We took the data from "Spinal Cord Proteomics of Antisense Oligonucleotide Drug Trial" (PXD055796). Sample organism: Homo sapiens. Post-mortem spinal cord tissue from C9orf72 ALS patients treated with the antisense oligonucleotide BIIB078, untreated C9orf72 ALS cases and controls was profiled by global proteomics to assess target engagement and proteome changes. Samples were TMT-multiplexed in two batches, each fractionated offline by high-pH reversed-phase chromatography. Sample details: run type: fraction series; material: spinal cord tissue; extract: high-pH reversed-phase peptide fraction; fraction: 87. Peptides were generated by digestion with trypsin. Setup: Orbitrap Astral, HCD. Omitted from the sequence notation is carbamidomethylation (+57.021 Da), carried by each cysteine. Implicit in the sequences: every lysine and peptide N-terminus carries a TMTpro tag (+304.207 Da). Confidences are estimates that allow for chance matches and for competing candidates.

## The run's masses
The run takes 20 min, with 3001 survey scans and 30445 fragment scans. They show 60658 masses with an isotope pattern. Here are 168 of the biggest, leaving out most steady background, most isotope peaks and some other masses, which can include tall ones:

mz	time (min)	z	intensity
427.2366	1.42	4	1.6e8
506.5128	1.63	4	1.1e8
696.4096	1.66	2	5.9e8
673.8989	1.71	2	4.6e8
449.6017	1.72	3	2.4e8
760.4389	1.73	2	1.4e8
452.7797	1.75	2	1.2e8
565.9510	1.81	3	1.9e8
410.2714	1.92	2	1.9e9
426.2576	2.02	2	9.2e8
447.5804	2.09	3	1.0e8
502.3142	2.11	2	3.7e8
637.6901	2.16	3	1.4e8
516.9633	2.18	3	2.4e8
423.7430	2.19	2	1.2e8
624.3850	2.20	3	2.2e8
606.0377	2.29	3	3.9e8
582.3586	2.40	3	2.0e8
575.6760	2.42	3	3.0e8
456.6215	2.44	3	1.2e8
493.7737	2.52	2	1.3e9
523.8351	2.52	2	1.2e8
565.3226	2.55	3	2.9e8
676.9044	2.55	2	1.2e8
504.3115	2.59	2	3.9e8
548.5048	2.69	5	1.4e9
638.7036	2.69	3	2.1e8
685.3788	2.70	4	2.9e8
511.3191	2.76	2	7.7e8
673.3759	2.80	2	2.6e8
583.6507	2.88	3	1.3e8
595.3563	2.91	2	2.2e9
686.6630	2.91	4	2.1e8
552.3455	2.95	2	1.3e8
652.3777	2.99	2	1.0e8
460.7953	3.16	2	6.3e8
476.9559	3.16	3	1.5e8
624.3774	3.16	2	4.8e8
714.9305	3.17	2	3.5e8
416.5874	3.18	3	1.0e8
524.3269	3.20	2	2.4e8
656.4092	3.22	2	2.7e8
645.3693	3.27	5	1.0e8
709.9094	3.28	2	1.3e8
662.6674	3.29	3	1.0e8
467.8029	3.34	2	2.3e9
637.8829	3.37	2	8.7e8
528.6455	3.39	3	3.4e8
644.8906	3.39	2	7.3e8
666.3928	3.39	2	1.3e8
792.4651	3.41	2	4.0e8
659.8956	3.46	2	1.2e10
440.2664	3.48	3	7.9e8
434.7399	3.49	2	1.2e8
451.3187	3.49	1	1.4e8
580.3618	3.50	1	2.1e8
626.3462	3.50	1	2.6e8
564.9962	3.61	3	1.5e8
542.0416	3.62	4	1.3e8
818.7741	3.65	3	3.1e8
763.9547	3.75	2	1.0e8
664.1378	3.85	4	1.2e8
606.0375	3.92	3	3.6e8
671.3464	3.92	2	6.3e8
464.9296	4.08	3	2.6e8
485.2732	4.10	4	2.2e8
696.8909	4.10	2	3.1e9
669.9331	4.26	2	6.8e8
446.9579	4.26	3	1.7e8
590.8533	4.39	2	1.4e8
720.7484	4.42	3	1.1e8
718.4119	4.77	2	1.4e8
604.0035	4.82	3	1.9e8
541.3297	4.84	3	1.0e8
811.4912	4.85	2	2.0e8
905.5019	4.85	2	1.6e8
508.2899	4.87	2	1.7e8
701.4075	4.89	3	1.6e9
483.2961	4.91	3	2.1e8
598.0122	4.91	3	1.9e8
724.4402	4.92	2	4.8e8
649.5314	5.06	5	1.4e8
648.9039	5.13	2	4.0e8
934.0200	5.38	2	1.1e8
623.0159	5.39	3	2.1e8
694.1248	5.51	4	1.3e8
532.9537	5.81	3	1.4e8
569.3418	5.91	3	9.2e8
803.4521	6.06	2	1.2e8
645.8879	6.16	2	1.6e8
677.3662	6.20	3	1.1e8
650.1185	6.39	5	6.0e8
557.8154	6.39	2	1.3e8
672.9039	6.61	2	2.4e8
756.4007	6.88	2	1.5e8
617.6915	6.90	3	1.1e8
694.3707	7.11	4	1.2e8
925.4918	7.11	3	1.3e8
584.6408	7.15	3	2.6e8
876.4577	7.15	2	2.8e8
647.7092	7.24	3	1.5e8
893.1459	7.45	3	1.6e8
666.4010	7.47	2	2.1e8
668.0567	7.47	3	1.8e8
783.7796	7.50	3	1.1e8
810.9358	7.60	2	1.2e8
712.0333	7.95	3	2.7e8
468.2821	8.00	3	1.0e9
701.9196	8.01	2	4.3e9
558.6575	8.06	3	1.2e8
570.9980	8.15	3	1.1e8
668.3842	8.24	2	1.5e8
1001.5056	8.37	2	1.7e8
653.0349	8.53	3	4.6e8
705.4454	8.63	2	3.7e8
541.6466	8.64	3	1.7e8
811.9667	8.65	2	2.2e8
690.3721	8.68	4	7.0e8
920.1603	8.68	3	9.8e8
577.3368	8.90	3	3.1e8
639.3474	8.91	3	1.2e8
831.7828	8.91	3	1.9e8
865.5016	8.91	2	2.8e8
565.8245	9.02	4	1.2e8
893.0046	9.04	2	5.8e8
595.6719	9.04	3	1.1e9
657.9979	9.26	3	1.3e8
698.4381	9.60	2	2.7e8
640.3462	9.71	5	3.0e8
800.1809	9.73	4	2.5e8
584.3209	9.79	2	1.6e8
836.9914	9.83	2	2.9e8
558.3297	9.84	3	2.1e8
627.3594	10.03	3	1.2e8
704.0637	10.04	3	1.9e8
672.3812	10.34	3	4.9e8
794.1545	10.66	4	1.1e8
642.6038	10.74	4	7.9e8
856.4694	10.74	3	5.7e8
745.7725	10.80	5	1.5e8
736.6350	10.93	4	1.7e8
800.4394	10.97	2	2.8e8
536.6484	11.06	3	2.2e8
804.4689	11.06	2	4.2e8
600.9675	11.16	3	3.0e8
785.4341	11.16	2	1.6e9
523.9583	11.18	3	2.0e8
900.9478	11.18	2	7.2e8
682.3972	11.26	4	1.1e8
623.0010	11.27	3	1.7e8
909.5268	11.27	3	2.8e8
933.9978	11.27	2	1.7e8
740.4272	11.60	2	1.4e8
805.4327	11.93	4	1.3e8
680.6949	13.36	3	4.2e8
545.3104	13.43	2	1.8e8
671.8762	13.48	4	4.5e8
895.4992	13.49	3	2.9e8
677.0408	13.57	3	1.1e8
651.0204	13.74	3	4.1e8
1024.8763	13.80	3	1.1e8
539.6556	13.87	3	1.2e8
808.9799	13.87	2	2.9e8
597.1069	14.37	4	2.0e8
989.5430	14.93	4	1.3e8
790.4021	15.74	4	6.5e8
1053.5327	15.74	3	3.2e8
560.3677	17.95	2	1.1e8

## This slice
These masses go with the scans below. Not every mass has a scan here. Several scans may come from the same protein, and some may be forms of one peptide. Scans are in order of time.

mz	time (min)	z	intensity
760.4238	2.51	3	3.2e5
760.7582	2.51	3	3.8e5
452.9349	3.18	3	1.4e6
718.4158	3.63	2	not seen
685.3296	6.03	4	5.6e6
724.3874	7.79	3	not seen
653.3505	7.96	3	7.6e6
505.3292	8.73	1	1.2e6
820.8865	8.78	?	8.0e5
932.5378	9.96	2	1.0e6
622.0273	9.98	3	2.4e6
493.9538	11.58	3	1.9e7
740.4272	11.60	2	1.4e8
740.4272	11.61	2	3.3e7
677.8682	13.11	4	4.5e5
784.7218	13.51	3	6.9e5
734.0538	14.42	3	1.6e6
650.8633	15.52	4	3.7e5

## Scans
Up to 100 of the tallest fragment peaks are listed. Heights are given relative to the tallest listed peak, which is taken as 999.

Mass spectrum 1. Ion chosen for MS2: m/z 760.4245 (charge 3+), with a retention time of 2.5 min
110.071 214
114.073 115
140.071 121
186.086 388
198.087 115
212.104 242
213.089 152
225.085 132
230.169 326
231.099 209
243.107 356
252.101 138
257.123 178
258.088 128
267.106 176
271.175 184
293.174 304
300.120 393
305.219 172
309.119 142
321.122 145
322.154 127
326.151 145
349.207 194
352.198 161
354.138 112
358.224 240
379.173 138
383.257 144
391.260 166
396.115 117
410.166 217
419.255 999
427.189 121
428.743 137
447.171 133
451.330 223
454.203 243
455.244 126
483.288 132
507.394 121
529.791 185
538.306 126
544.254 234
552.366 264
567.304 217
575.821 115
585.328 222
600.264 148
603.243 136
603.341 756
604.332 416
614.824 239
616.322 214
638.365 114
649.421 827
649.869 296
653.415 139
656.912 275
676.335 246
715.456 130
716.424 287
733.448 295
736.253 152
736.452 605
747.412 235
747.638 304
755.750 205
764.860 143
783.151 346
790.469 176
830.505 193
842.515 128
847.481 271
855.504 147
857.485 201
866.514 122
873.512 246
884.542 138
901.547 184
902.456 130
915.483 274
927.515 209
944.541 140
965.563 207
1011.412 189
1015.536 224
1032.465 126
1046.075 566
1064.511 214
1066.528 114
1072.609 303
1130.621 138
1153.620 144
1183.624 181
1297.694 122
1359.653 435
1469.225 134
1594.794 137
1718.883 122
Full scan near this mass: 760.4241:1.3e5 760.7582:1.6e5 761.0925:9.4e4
Possible sequences:
1. NPSLR[Deamidated]AQGGQTQSPTK | 90%
Fragment assignments: QGG internal = 243.107, AQG internal = 257.123, a1 = 391.260, b1 = 419.255, b5-NH3^2 = 428.743, y6^2 = 483.288, y7-H2O^2 = 538.306, y2 = 552.366, y8-NH3^2 = 567.304, y8^2 = 575.821, b3-H2O = 585.328, b3 = 603.341, y9^2 = 604.332, y3 = 649.421, b4 = 716.424, y4 = 736.452, y5-NH3 = 847.481, b5-H2O = 855.504, b5 = 873.512, b6-NH3 = 927.515, b6 = 944.541, y6 = 965.563, b7 = 1072.609, b10-NH3 = 1297.694

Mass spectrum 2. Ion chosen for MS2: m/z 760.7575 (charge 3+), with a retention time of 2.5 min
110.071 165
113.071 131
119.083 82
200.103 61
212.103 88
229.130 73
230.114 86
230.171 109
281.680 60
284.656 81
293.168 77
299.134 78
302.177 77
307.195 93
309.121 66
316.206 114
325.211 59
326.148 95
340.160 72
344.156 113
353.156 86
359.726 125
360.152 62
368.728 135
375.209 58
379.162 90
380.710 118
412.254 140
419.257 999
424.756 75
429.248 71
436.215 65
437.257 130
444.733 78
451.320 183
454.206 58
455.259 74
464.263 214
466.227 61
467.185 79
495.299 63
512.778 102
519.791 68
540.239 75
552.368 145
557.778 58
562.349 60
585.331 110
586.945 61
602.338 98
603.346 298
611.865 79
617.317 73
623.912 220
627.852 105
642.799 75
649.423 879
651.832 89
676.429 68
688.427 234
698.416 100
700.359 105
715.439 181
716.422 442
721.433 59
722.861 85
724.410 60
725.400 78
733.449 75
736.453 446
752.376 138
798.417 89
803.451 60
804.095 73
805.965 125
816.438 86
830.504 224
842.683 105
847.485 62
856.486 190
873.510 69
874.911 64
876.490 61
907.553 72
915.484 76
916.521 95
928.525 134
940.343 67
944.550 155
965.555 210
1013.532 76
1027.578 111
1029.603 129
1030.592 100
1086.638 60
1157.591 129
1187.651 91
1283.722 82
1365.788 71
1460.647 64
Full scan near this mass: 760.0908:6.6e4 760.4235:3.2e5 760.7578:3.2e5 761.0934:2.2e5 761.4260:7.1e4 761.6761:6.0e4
Possible sequences:
1. NPSLRAQ[Deamidated]GGQTQSPTK picked at isotope +1 | 40%
2. NPSLRAQGGQ[Deamidated]TQSPTK picked at isotope +1 | 35%
3. N[Deamidated]PSLRAQGGQTQSPTK picked at isotope +1 | 10%
Fragment assignments for the leading candidate: y3-H2O^2 = 316.206, y3^2 = 325.211, GGQT internal = 344.156, y4-H2O^2 = 359.726, y4^2 = 368.728, b1 = 419.257, y1 = 451.320, y2 = 552.368, b3-H2O = 585.331, b3 = 603.346, y3 = 649.423, a4 = 688.427, b4-H2O = 698.416, b4 = 716.422, y4 = 736.453, y5-NH3 = 847.485, y6 = 965.555

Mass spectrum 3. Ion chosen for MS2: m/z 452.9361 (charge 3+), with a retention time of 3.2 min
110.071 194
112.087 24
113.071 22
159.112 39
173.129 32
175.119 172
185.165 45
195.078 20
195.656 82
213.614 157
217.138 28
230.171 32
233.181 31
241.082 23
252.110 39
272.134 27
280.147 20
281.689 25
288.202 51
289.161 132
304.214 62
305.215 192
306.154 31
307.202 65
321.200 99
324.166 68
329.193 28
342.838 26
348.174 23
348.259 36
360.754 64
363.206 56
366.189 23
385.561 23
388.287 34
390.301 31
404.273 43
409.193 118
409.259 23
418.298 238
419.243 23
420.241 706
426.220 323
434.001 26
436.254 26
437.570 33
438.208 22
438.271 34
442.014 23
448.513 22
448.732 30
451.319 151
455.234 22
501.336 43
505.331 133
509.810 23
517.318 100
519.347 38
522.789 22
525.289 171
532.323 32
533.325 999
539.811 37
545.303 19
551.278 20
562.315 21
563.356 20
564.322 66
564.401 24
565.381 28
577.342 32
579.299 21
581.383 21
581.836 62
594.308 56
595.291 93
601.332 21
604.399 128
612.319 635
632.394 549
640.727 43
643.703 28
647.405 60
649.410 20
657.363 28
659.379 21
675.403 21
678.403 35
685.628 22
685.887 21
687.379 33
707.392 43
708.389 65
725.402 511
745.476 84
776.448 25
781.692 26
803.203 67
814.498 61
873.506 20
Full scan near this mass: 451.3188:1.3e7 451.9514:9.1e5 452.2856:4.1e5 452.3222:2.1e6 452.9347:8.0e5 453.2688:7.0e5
Possible sequences:
1. DLVLSVHNR | 99%
Fragment assignments: immonium H = 110.071, immonium R-NH3 = 112.087, y1 = 175.119, y3^2 = 213.614, HN internal = 252.110, y2-NH3 = 272.134, y2 = 289.161, intact tag = 305.215, SVH-H2O internal = 306.154, SVH internal = 324.166, y6^2 = 363.206, y3-NH3 = 409.193, b1 = 420.241, y3 = 426.220, SVHN internal = 438.208, a2 = 505.331, y4 = 525.289, b2 = 533.325, y5-H2O = 594.308, y5-NH3 = 595.291, a3 = 604.399, y5 = 612.319, b3 = 632.394, y6-H2O = 707.392, y6 = 725.402, b4 = 745.476, b5-H2O = 814.498

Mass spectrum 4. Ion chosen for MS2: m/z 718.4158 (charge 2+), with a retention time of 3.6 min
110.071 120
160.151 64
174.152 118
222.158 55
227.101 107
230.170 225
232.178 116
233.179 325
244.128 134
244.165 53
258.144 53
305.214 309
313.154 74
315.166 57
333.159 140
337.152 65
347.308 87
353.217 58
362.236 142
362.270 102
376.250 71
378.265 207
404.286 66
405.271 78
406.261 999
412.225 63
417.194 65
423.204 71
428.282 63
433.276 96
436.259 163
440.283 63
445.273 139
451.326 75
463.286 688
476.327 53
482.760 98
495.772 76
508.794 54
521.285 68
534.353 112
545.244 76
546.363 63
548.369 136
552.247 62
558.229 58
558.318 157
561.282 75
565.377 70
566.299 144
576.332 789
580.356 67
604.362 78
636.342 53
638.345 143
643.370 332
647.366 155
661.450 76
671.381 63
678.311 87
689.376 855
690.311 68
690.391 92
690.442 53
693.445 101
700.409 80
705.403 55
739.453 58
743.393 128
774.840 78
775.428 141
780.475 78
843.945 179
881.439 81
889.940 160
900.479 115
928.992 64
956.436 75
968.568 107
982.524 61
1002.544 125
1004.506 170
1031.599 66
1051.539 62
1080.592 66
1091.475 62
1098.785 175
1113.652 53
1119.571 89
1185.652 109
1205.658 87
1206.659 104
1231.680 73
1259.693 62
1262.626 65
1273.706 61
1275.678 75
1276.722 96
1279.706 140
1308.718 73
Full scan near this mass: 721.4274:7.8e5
Possible sequences:
1. YSTSLEK | 90%
Fragment assignments: intact tag = 305.214, a1 = 440.283, y1 = 451.326, y2 = 580.356, b3-H2O = 638.345, y3 = 693.445, b4 = 743.393, y4 = 780.475, y6 = 968.568

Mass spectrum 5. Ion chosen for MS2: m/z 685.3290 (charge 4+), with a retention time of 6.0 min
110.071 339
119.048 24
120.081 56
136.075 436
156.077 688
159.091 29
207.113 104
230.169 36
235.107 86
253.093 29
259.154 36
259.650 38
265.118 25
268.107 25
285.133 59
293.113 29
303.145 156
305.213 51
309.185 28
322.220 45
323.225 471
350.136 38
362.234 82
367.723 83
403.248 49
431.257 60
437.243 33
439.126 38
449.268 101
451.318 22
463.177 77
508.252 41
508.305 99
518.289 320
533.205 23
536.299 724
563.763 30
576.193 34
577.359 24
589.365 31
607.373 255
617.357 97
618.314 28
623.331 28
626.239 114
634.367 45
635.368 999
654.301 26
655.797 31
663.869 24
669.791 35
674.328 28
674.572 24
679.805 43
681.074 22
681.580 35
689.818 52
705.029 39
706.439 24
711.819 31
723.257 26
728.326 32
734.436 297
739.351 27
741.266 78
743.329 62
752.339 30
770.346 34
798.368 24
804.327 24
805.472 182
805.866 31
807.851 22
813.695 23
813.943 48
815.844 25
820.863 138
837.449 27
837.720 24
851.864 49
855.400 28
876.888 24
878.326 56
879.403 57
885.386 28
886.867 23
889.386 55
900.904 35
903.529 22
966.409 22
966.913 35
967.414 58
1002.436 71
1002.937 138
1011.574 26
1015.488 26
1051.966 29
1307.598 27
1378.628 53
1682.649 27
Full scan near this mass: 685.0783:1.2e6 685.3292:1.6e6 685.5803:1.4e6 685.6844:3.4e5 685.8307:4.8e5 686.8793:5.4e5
Possible sequences: no confident match

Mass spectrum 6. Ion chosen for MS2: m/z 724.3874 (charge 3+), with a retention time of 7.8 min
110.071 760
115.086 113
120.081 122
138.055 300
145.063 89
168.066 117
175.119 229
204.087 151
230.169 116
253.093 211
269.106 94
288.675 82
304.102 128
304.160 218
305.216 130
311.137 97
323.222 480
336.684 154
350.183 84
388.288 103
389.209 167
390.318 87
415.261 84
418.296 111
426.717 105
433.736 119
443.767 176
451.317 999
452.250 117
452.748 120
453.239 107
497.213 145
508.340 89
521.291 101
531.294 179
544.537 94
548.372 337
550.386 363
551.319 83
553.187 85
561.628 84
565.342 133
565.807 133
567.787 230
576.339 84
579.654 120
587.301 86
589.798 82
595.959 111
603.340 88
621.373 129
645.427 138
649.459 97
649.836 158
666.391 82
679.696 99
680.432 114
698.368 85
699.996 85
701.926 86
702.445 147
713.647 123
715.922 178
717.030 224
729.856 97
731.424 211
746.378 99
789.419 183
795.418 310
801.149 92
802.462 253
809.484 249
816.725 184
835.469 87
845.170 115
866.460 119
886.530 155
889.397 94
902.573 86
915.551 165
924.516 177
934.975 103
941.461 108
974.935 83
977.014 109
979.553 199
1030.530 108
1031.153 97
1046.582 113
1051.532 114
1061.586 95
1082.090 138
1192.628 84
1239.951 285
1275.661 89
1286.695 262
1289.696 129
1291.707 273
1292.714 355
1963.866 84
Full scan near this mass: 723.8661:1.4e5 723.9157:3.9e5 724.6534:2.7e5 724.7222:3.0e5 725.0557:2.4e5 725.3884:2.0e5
Possible sequences:
1. M[Oxidation]LTEAIMHDCVVK | 99%
Fragment assignments: immonium H = 110.071, intact tag = 305.216, y1 = 451.317, b1 = 452.250, y6^2 = 531.294, y2 = 550.386, b2 = 565.342, y3 = 649.459, b3 = 666.391, b4-CH4SO = 731.424, b4 = 795.418, b5-CH4SO = 802.462, y4 = 809.484, b5 = 866.460, b6-CH4SO = 915.551, y5 = 924.516, b6 = 979.553, y6 = 1061.586, y7 = 1192.628

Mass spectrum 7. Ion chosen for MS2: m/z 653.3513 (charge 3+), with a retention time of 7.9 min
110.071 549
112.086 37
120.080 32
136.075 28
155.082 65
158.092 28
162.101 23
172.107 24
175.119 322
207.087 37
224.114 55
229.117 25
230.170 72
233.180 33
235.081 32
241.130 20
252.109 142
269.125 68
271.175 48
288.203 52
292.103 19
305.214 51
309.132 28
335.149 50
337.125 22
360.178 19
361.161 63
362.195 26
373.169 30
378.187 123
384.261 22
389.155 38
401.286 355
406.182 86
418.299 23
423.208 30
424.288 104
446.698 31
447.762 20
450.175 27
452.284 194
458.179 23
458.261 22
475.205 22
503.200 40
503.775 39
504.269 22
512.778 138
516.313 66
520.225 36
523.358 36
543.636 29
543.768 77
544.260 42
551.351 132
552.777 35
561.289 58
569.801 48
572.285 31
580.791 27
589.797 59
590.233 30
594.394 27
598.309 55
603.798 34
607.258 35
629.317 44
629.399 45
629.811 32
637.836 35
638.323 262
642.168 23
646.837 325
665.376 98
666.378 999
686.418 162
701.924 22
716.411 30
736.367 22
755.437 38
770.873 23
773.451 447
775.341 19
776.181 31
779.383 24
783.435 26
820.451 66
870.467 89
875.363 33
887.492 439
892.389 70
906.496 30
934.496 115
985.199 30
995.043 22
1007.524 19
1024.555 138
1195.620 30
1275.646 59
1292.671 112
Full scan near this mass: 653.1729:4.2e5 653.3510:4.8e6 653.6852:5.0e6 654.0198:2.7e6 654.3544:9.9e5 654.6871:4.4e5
Possible sequences:
1. FVDPGNHNSGIDLLR | 99%
Fragment assignments: immonium H = 110.071, immonium R-NH3 = 112.086, immonium F = 120.080, PG internal = 155.082, y1-NH3 = 158.092, y1 = 175.119, NH-CO internal = 224.114, ID internal = 229.117, NH internal = 252.109, PGN internal = 269.125, y2-NH3 = 271.175, y2 = 288.203, intact tag = 305.214, GNH internal = 309.132, SGID internal = 373.169, y3-NH3 = 384.261, y3 = 401.286, PGNH internal = 406.182, a1 = 424.288, b1 = 452.284, y9-H2O^2 = 503.775, y9-NH3^2 = 504.269, y9^2 = 512.778, y4 = 516.313, PGNHN internal = 520.225, a2 = 523.358, b2 = 551.351, y10-NH3^2 = 561.289, y10^2 = 569.801, y11-NH3^2 = 589.797, y11^2 = 598.309, PGNHNS internal = 607.258, y5 = 629.399, y12-H2O^2 = 637.836, y12-NH3^2 = 638.323, y12^2 = 646.837, b3 = 666.378, y6 = 686.418, y7-H2O = 755.437, b12-NH3^2 = 770.873, y7 = 773.451, b12^2 = 779.383, b5 = 820.451, y8-NH3 = 870.467, y8 = 887.492, a6 = 906.496, b6 = 934.496, y9-NH3 = 1007.524, y9 = 1024.555, y11 = 1195.620, y12-NH3 = 1275.646, y12 = 1292.671

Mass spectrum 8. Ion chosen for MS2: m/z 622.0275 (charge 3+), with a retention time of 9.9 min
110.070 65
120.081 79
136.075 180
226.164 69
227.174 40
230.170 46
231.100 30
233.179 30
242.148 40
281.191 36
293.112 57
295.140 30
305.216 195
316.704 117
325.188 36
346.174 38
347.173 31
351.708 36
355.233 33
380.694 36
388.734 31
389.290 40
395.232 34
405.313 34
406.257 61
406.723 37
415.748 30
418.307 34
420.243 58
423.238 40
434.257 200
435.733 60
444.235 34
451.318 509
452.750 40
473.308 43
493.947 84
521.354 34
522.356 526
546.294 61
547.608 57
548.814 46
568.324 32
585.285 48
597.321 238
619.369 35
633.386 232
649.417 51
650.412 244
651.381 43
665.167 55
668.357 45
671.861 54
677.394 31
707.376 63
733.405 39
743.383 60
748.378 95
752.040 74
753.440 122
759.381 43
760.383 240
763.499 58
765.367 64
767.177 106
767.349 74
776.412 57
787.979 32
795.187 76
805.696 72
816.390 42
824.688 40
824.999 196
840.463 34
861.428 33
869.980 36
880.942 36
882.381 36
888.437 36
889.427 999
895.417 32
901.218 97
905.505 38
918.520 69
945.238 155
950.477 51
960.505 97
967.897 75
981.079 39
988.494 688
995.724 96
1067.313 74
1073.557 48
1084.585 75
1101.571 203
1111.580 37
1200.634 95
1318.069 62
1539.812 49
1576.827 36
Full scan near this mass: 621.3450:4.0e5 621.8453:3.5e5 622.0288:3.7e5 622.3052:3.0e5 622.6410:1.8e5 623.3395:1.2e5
Possible sequences:
1. EYYEVIIQAK | 99%
Fragment assignments: immonium Y = 136.075, y1^2 = 226.164, II internal = 227.174, IQ internal = 242.148, YE internal = 293.112, intact tag = 305.216, IIQ internal = 355.233, a1 = 406.257, b1 = 434.257, y1 = 451.318, y2 = 522.356, b2 = 597.321, y3-NH3 = 633.386, y3 = 650.412, b3 = 760.383, y4 = 763.499, a4 = 861.428, b4 = 889.427, a5 = 960.505, b5 = 988.494, b6 = 1101.571

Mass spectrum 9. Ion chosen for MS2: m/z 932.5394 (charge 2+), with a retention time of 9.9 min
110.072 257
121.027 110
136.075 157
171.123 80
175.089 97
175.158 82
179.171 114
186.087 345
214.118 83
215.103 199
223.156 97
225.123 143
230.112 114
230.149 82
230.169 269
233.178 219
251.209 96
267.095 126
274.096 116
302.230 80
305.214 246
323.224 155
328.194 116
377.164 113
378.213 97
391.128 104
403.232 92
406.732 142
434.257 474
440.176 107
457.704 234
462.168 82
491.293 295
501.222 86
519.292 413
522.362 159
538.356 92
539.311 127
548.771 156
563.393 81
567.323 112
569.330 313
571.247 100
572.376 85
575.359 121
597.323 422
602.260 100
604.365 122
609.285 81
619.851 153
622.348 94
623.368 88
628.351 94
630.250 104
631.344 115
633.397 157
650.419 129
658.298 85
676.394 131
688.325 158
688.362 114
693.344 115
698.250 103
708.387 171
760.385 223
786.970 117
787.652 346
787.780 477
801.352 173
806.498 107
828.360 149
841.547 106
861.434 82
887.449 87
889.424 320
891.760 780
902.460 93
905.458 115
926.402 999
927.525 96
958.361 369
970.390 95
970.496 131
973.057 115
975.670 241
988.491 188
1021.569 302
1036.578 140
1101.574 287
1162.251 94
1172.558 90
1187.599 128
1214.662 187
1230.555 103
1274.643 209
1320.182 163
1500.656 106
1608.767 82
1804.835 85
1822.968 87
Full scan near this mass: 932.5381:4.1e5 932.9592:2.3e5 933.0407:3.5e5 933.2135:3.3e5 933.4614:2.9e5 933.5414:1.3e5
The same neutral mass as scan 8, at another charge and at about the same time. Shared peaks include scan 8's b1, b2, b3, b4, b5, b6, y2 and y3.
Possible sequences:
1. EYYEVIIQAK | 99%
Fragment assignments: immonium Y = 136.075, intact tag = 305.214, b1 = 434.257, y2 = 522.362, a2 = 569.330, b2 = 597.323, y3-NH3 = 633.397, y3 = 650.419, b3 = 760.385, a4 = 861.434, b4 = 889.424, b5-H2O = 970.496, y6 = 975.670, b5 = 988.491, b6 = 1101.574, b7 = 1214.662

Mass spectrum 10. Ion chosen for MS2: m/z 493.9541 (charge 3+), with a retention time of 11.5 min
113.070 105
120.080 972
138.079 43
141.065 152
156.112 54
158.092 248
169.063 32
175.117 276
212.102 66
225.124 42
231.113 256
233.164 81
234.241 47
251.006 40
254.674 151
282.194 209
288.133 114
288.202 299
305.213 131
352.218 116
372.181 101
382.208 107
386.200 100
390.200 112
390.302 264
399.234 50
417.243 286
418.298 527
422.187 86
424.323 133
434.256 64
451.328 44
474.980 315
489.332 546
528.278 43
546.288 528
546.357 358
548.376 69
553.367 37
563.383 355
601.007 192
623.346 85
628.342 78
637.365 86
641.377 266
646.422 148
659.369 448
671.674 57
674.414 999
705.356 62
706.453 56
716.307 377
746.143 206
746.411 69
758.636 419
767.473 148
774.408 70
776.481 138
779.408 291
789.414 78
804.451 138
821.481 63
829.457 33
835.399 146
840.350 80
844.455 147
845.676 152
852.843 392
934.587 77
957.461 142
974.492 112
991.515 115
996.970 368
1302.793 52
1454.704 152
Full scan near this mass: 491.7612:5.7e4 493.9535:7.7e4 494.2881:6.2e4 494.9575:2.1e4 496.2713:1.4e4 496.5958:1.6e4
Possible sequences:
1. LAGQFLEELR | 99%
Fragment assignments: immonium F = 120.080, y1-NH3 = 158.092, y1 = 175.117, y2 = 288.202, intact tag = 305.213, FLE internal = 390.200, a1 = 390.302, y3-H2O = 399.234, y3 = 417.243, b1 = 418.298, b2 = 489.332, y4-H2O = 528.278, y4 = 546.288, b3 = 546.357, a4 = 646.422, y5 = 659.369, b4 = 674.414, y6-NH3 = 789.414, b5-NH3 = 804.451, b5 = 821.481, y8-NH3 = 974.492, y8 = 991.515

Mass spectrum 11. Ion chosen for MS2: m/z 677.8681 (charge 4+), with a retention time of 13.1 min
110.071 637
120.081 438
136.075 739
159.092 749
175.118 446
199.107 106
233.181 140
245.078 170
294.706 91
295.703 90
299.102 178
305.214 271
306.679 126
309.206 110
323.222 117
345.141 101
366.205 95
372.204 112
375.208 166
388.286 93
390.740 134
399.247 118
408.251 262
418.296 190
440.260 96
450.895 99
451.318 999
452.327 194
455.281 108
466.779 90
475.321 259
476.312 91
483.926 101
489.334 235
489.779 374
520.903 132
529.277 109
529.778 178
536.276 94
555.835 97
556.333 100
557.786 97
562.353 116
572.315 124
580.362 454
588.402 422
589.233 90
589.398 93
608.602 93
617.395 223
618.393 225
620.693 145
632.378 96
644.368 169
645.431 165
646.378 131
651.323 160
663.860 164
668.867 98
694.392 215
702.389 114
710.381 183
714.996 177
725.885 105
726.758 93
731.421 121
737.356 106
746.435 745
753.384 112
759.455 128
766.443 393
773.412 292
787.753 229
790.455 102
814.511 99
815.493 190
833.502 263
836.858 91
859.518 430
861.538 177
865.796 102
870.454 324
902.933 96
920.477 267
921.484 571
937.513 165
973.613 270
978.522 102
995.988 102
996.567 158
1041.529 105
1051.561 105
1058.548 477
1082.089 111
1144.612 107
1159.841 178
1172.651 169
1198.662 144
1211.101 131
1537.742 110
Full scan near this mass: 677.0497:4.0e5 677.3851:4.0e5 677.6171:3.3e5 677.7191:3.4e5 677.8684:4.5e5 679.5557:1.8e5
Possible sequences:
1. AVIGSTYM[Oxidation]LTQDEVLWEK picked at isotope +1 | 99%
Fragment assignments: immonium Y = 136.075, immonium W = 159.092, intact tag = 305.214, TQD internal = 345.141, y3-NH3^2 = 375.208, y4^2 = 440.260, y1 = 451.318, b2 = 475.321, y2-H2O = 562.353, y2 = 580.362, b3 = 588.402, b4 = 645.431, y3 = 766.443, b6-H2O = 815.493, b6 = 833.502, b7 = 996.567

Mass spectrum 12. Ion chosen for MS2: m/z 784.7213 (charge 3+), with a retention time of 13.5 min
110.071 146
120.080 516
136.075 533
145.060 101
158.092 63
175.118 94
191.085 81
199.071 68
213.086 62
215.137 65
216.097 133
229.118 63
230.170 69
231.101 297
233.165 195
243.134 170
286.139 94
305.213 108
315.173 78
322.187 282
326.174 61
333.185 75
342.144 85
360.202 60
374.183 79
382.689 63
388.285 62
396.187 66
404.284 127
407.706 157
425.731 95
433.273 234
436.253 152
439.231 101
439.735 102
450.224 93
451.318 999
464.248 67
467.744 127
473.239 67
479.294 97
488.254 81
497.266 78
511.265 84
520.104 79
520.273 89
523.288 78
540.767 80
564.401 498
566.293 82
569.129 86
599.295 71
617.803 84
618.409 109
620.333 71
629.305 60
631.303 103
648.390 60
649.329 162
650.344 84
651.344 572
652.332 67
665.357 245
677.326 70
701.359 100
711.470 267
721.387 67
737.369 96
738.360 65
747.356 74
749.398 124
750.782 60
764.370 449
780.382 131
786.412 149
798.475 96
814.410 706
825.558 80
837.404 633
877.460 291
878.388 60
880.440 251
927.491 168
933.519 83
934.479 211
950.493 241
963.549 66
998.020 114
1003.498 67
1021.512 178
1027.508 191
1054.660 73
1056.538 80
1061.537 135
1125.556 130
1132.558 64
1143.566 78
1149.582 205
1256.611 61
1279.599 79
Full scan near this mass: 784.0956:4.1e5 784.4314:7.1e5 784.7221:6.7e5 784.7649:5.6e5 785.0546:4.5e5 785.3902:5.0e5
Possible sequences:
1. MSQYLESMQIGDTIEFR | 99%
Fragment assignments: immonium F = 120.080, immonium Y = 136.075, y1-NH3 = 158.092, y1 = 175.118, IGD internal = 286.139, intact tag = 305.213, y2 = 322.187, y5^2 = 333.185, b1 = 436.253, b2 = 523.288, b3 = 651.344, y5 = 665.357, y6 = 780.382, a4 = 786.412, b4 = 814.410, y7 = 837.404, b5 = 927.491, y8 = 950.493, b6 = 1056.538, y9-NH3 = 1061.537, b7-H2O = 1125.556, b7 = 1143.566, b8-H2O = 1256.611, y11-NH3 = 1279.599

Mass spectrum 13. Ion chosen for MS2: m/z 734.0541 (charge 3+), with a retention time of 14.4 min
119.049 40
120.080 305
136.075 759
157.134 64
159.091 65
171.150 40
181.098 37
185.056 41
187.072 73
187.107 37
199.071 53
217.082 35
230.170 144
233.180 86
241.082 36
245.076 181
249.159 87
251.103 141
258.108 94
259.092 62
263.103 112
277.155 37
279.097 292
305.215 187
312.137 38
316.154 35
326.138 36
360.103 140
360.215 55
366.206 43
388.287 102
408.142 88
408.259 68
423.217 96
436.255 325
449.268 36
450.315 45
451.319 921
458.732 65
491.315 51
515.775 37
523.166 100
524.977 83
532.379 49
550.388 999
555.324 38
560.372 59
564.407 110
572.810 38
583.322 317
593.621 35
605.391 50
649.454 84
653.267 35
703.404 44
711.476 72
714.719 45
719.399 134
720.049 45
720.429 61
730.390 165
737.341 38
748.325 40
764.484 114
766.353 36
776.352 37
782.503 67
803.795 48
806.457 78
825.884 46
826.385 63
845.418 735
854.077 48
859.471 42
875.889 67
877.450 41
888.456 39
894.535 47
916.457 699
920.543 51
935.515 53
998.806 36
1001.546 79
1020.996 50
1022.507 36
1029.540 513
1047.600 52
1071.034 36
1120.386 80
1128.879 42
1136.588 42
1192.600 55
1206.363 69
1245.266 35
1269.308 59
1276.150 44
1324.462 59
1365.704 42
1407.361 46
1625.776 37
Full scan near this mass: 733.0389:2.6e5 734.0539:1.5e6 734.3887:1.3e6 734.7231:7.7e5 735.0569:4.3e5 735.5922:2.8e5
Possible sequences:
1. MFFDALYDEDVVK | 99%
Fragment assignments: immonium F = 120.080, immonium Y = 136.075, DA internal = 187.072, DE-CO internal = 217.082, DE internal = 245.076, LY-CO internal = 249.159, YD-CO internal = 251.103, FD internal = 263.103, LY internal = 277.155, YD internal = 279.097, intact tag = 305.215, DED internal = 360.103, YDE internal = 408.142, a1 = 408.259, b1 = 436.255, y1 = 451.319, YDED internal = 523.166, y2-H2O = 532.379, y2 = 550.388, a2 = 555.324, b2 = 583.322, y3 = 649.454, b3 = 730.390, y4 = 764.484, b4 = 845.418, a5 = 888.456, b5 = 916.457, a6 = 1001.546, b6 = 1029.540, b7 = 1192.600

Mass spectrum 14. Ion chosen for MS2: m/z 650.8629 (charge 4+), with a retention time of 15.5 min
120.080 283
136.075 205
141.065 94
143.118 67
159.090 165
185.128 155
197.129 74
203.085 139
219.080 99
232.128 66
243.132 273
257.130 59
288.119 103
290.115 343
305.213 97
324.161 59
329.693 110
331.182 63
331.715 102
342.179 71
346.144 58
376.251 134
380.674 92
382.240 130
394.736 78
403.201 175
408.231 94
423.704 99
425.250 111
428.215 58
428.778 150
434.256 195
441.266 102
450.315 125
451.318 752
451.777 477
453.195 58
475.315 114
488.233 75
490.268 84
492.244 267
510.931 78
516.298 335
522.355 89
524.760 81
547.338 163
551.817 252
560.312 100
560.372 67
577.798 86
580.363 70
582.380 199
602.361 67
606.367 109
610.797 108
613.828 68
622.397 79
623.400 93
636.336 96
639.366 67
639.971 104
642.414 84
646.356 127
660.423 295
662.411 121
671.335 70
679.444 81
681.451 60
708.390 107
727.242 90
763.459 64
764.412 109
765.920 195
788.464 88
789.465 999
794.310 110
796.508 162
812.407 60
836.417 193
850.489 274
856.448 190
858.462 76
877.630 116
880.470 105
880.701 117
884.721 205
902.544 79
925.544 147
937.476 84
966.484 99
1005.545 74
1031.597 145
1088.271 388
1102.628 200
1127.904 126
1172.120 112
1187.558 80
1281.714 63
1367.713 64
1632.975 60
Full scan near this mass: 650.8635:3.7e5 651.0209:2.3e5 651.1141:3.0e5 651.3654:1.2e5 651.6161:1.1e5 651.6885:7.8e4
Possible sequences:
1. ELLELEALSMAVESTGTAK | 99%
Fragment assignments: SMA internal = 290.115, intact tag = 305.213, ALSM internal = 403.201, b1 = 434.256, y1 = 451.318, y7-H2O^2 = 490.268, y2 = 522.355, b2 = 547.338, y3 = 623.400, b3-H2O = 642.414, p-H2O^4 = 646.356, b3 = 660.423, y4-H2O = 662.411, y5-H2O = 763.459, b4 = 789.465, y6-H2O = 850.489, b5 = 902.544, b6 = 1031.597, b7 = 1102.628, y11-H2O = 1367.713

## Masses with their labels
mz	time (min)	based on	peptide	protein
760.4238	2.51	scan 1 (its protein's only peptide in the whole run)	NPSLR[Deamidated]AQGGQTQSPTK	CAP2 (rests on one peptide)
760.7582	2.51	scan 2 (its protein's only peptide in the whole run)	NPSLRAQ[Deamidated]GGQTQSPTK picked at isotope +1 (uncertain)	CAP2 (rests on one peptide)
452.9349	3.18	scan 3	DLVLSVHNR	SART3
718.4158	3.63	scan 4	YSTSLEK	SART3
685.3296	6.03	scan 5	unassigned	-
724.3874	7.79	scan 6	M[Oxidation]LTEAIMHDCVVK	EIF4G1 (or a close relative)
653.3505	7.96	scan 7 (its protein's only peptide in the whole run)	FVDPGNHNSGIDLLR	CLDND1 (rests on one peptide)
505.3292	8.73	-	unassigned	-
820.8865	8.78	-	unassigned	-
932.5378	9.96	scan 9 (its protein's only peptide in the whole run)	EYYEVIIQAK	CDH20 (rests on one peptide)
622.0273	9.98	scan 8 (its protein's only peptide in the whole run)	EYYEVIIQAK	CDH20 (rests on one peptide)
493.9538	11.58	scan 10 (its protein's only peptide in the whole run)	LAGQFLEELR	MOG (rests on one peptide)
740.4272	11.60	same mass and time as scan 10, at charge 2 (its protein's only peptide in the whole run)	LAGQFLEELR	MOG (rests on one peptide)
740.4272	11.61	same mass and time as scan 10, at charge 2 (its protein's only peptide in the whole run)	LAGQFLEELR	MOG (rests on one peptide)
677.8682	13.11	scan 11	AVIGSTYM[Oxidation]LTQDEVLWEK picked at isotope +1	MVP
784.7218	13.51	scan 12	MSQYLESMQIGDTIEFR	CYB5R3
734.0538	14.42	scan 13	MFFDALYDEDVVK	EIF4G1
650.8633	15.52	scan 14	ELLELEALSMAVESTGTAK	MVP

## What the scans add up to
- Scans 3 and 4: 2 peptides of Spliceosome associated factor 3, U4/U6 recycling protein (SART3, Q15020). These scans cover residues 362-370 and 794-800 of its 963 residues.
- Scans 6 and 13: 2 peptides of Eukaryotic translation initiation factor 4 gamma 1 (EIF4G1, Q04637). These scans cover residues 910-922 and 1544-1556 of its 1599 residues. 1 of the peptides could also come from a close relative.
- Scans 11 and 14: 2 peptides of Major vault protein (MVP, Q14764). These scans cover residues 400-417 and 705-723 of its 893 residues.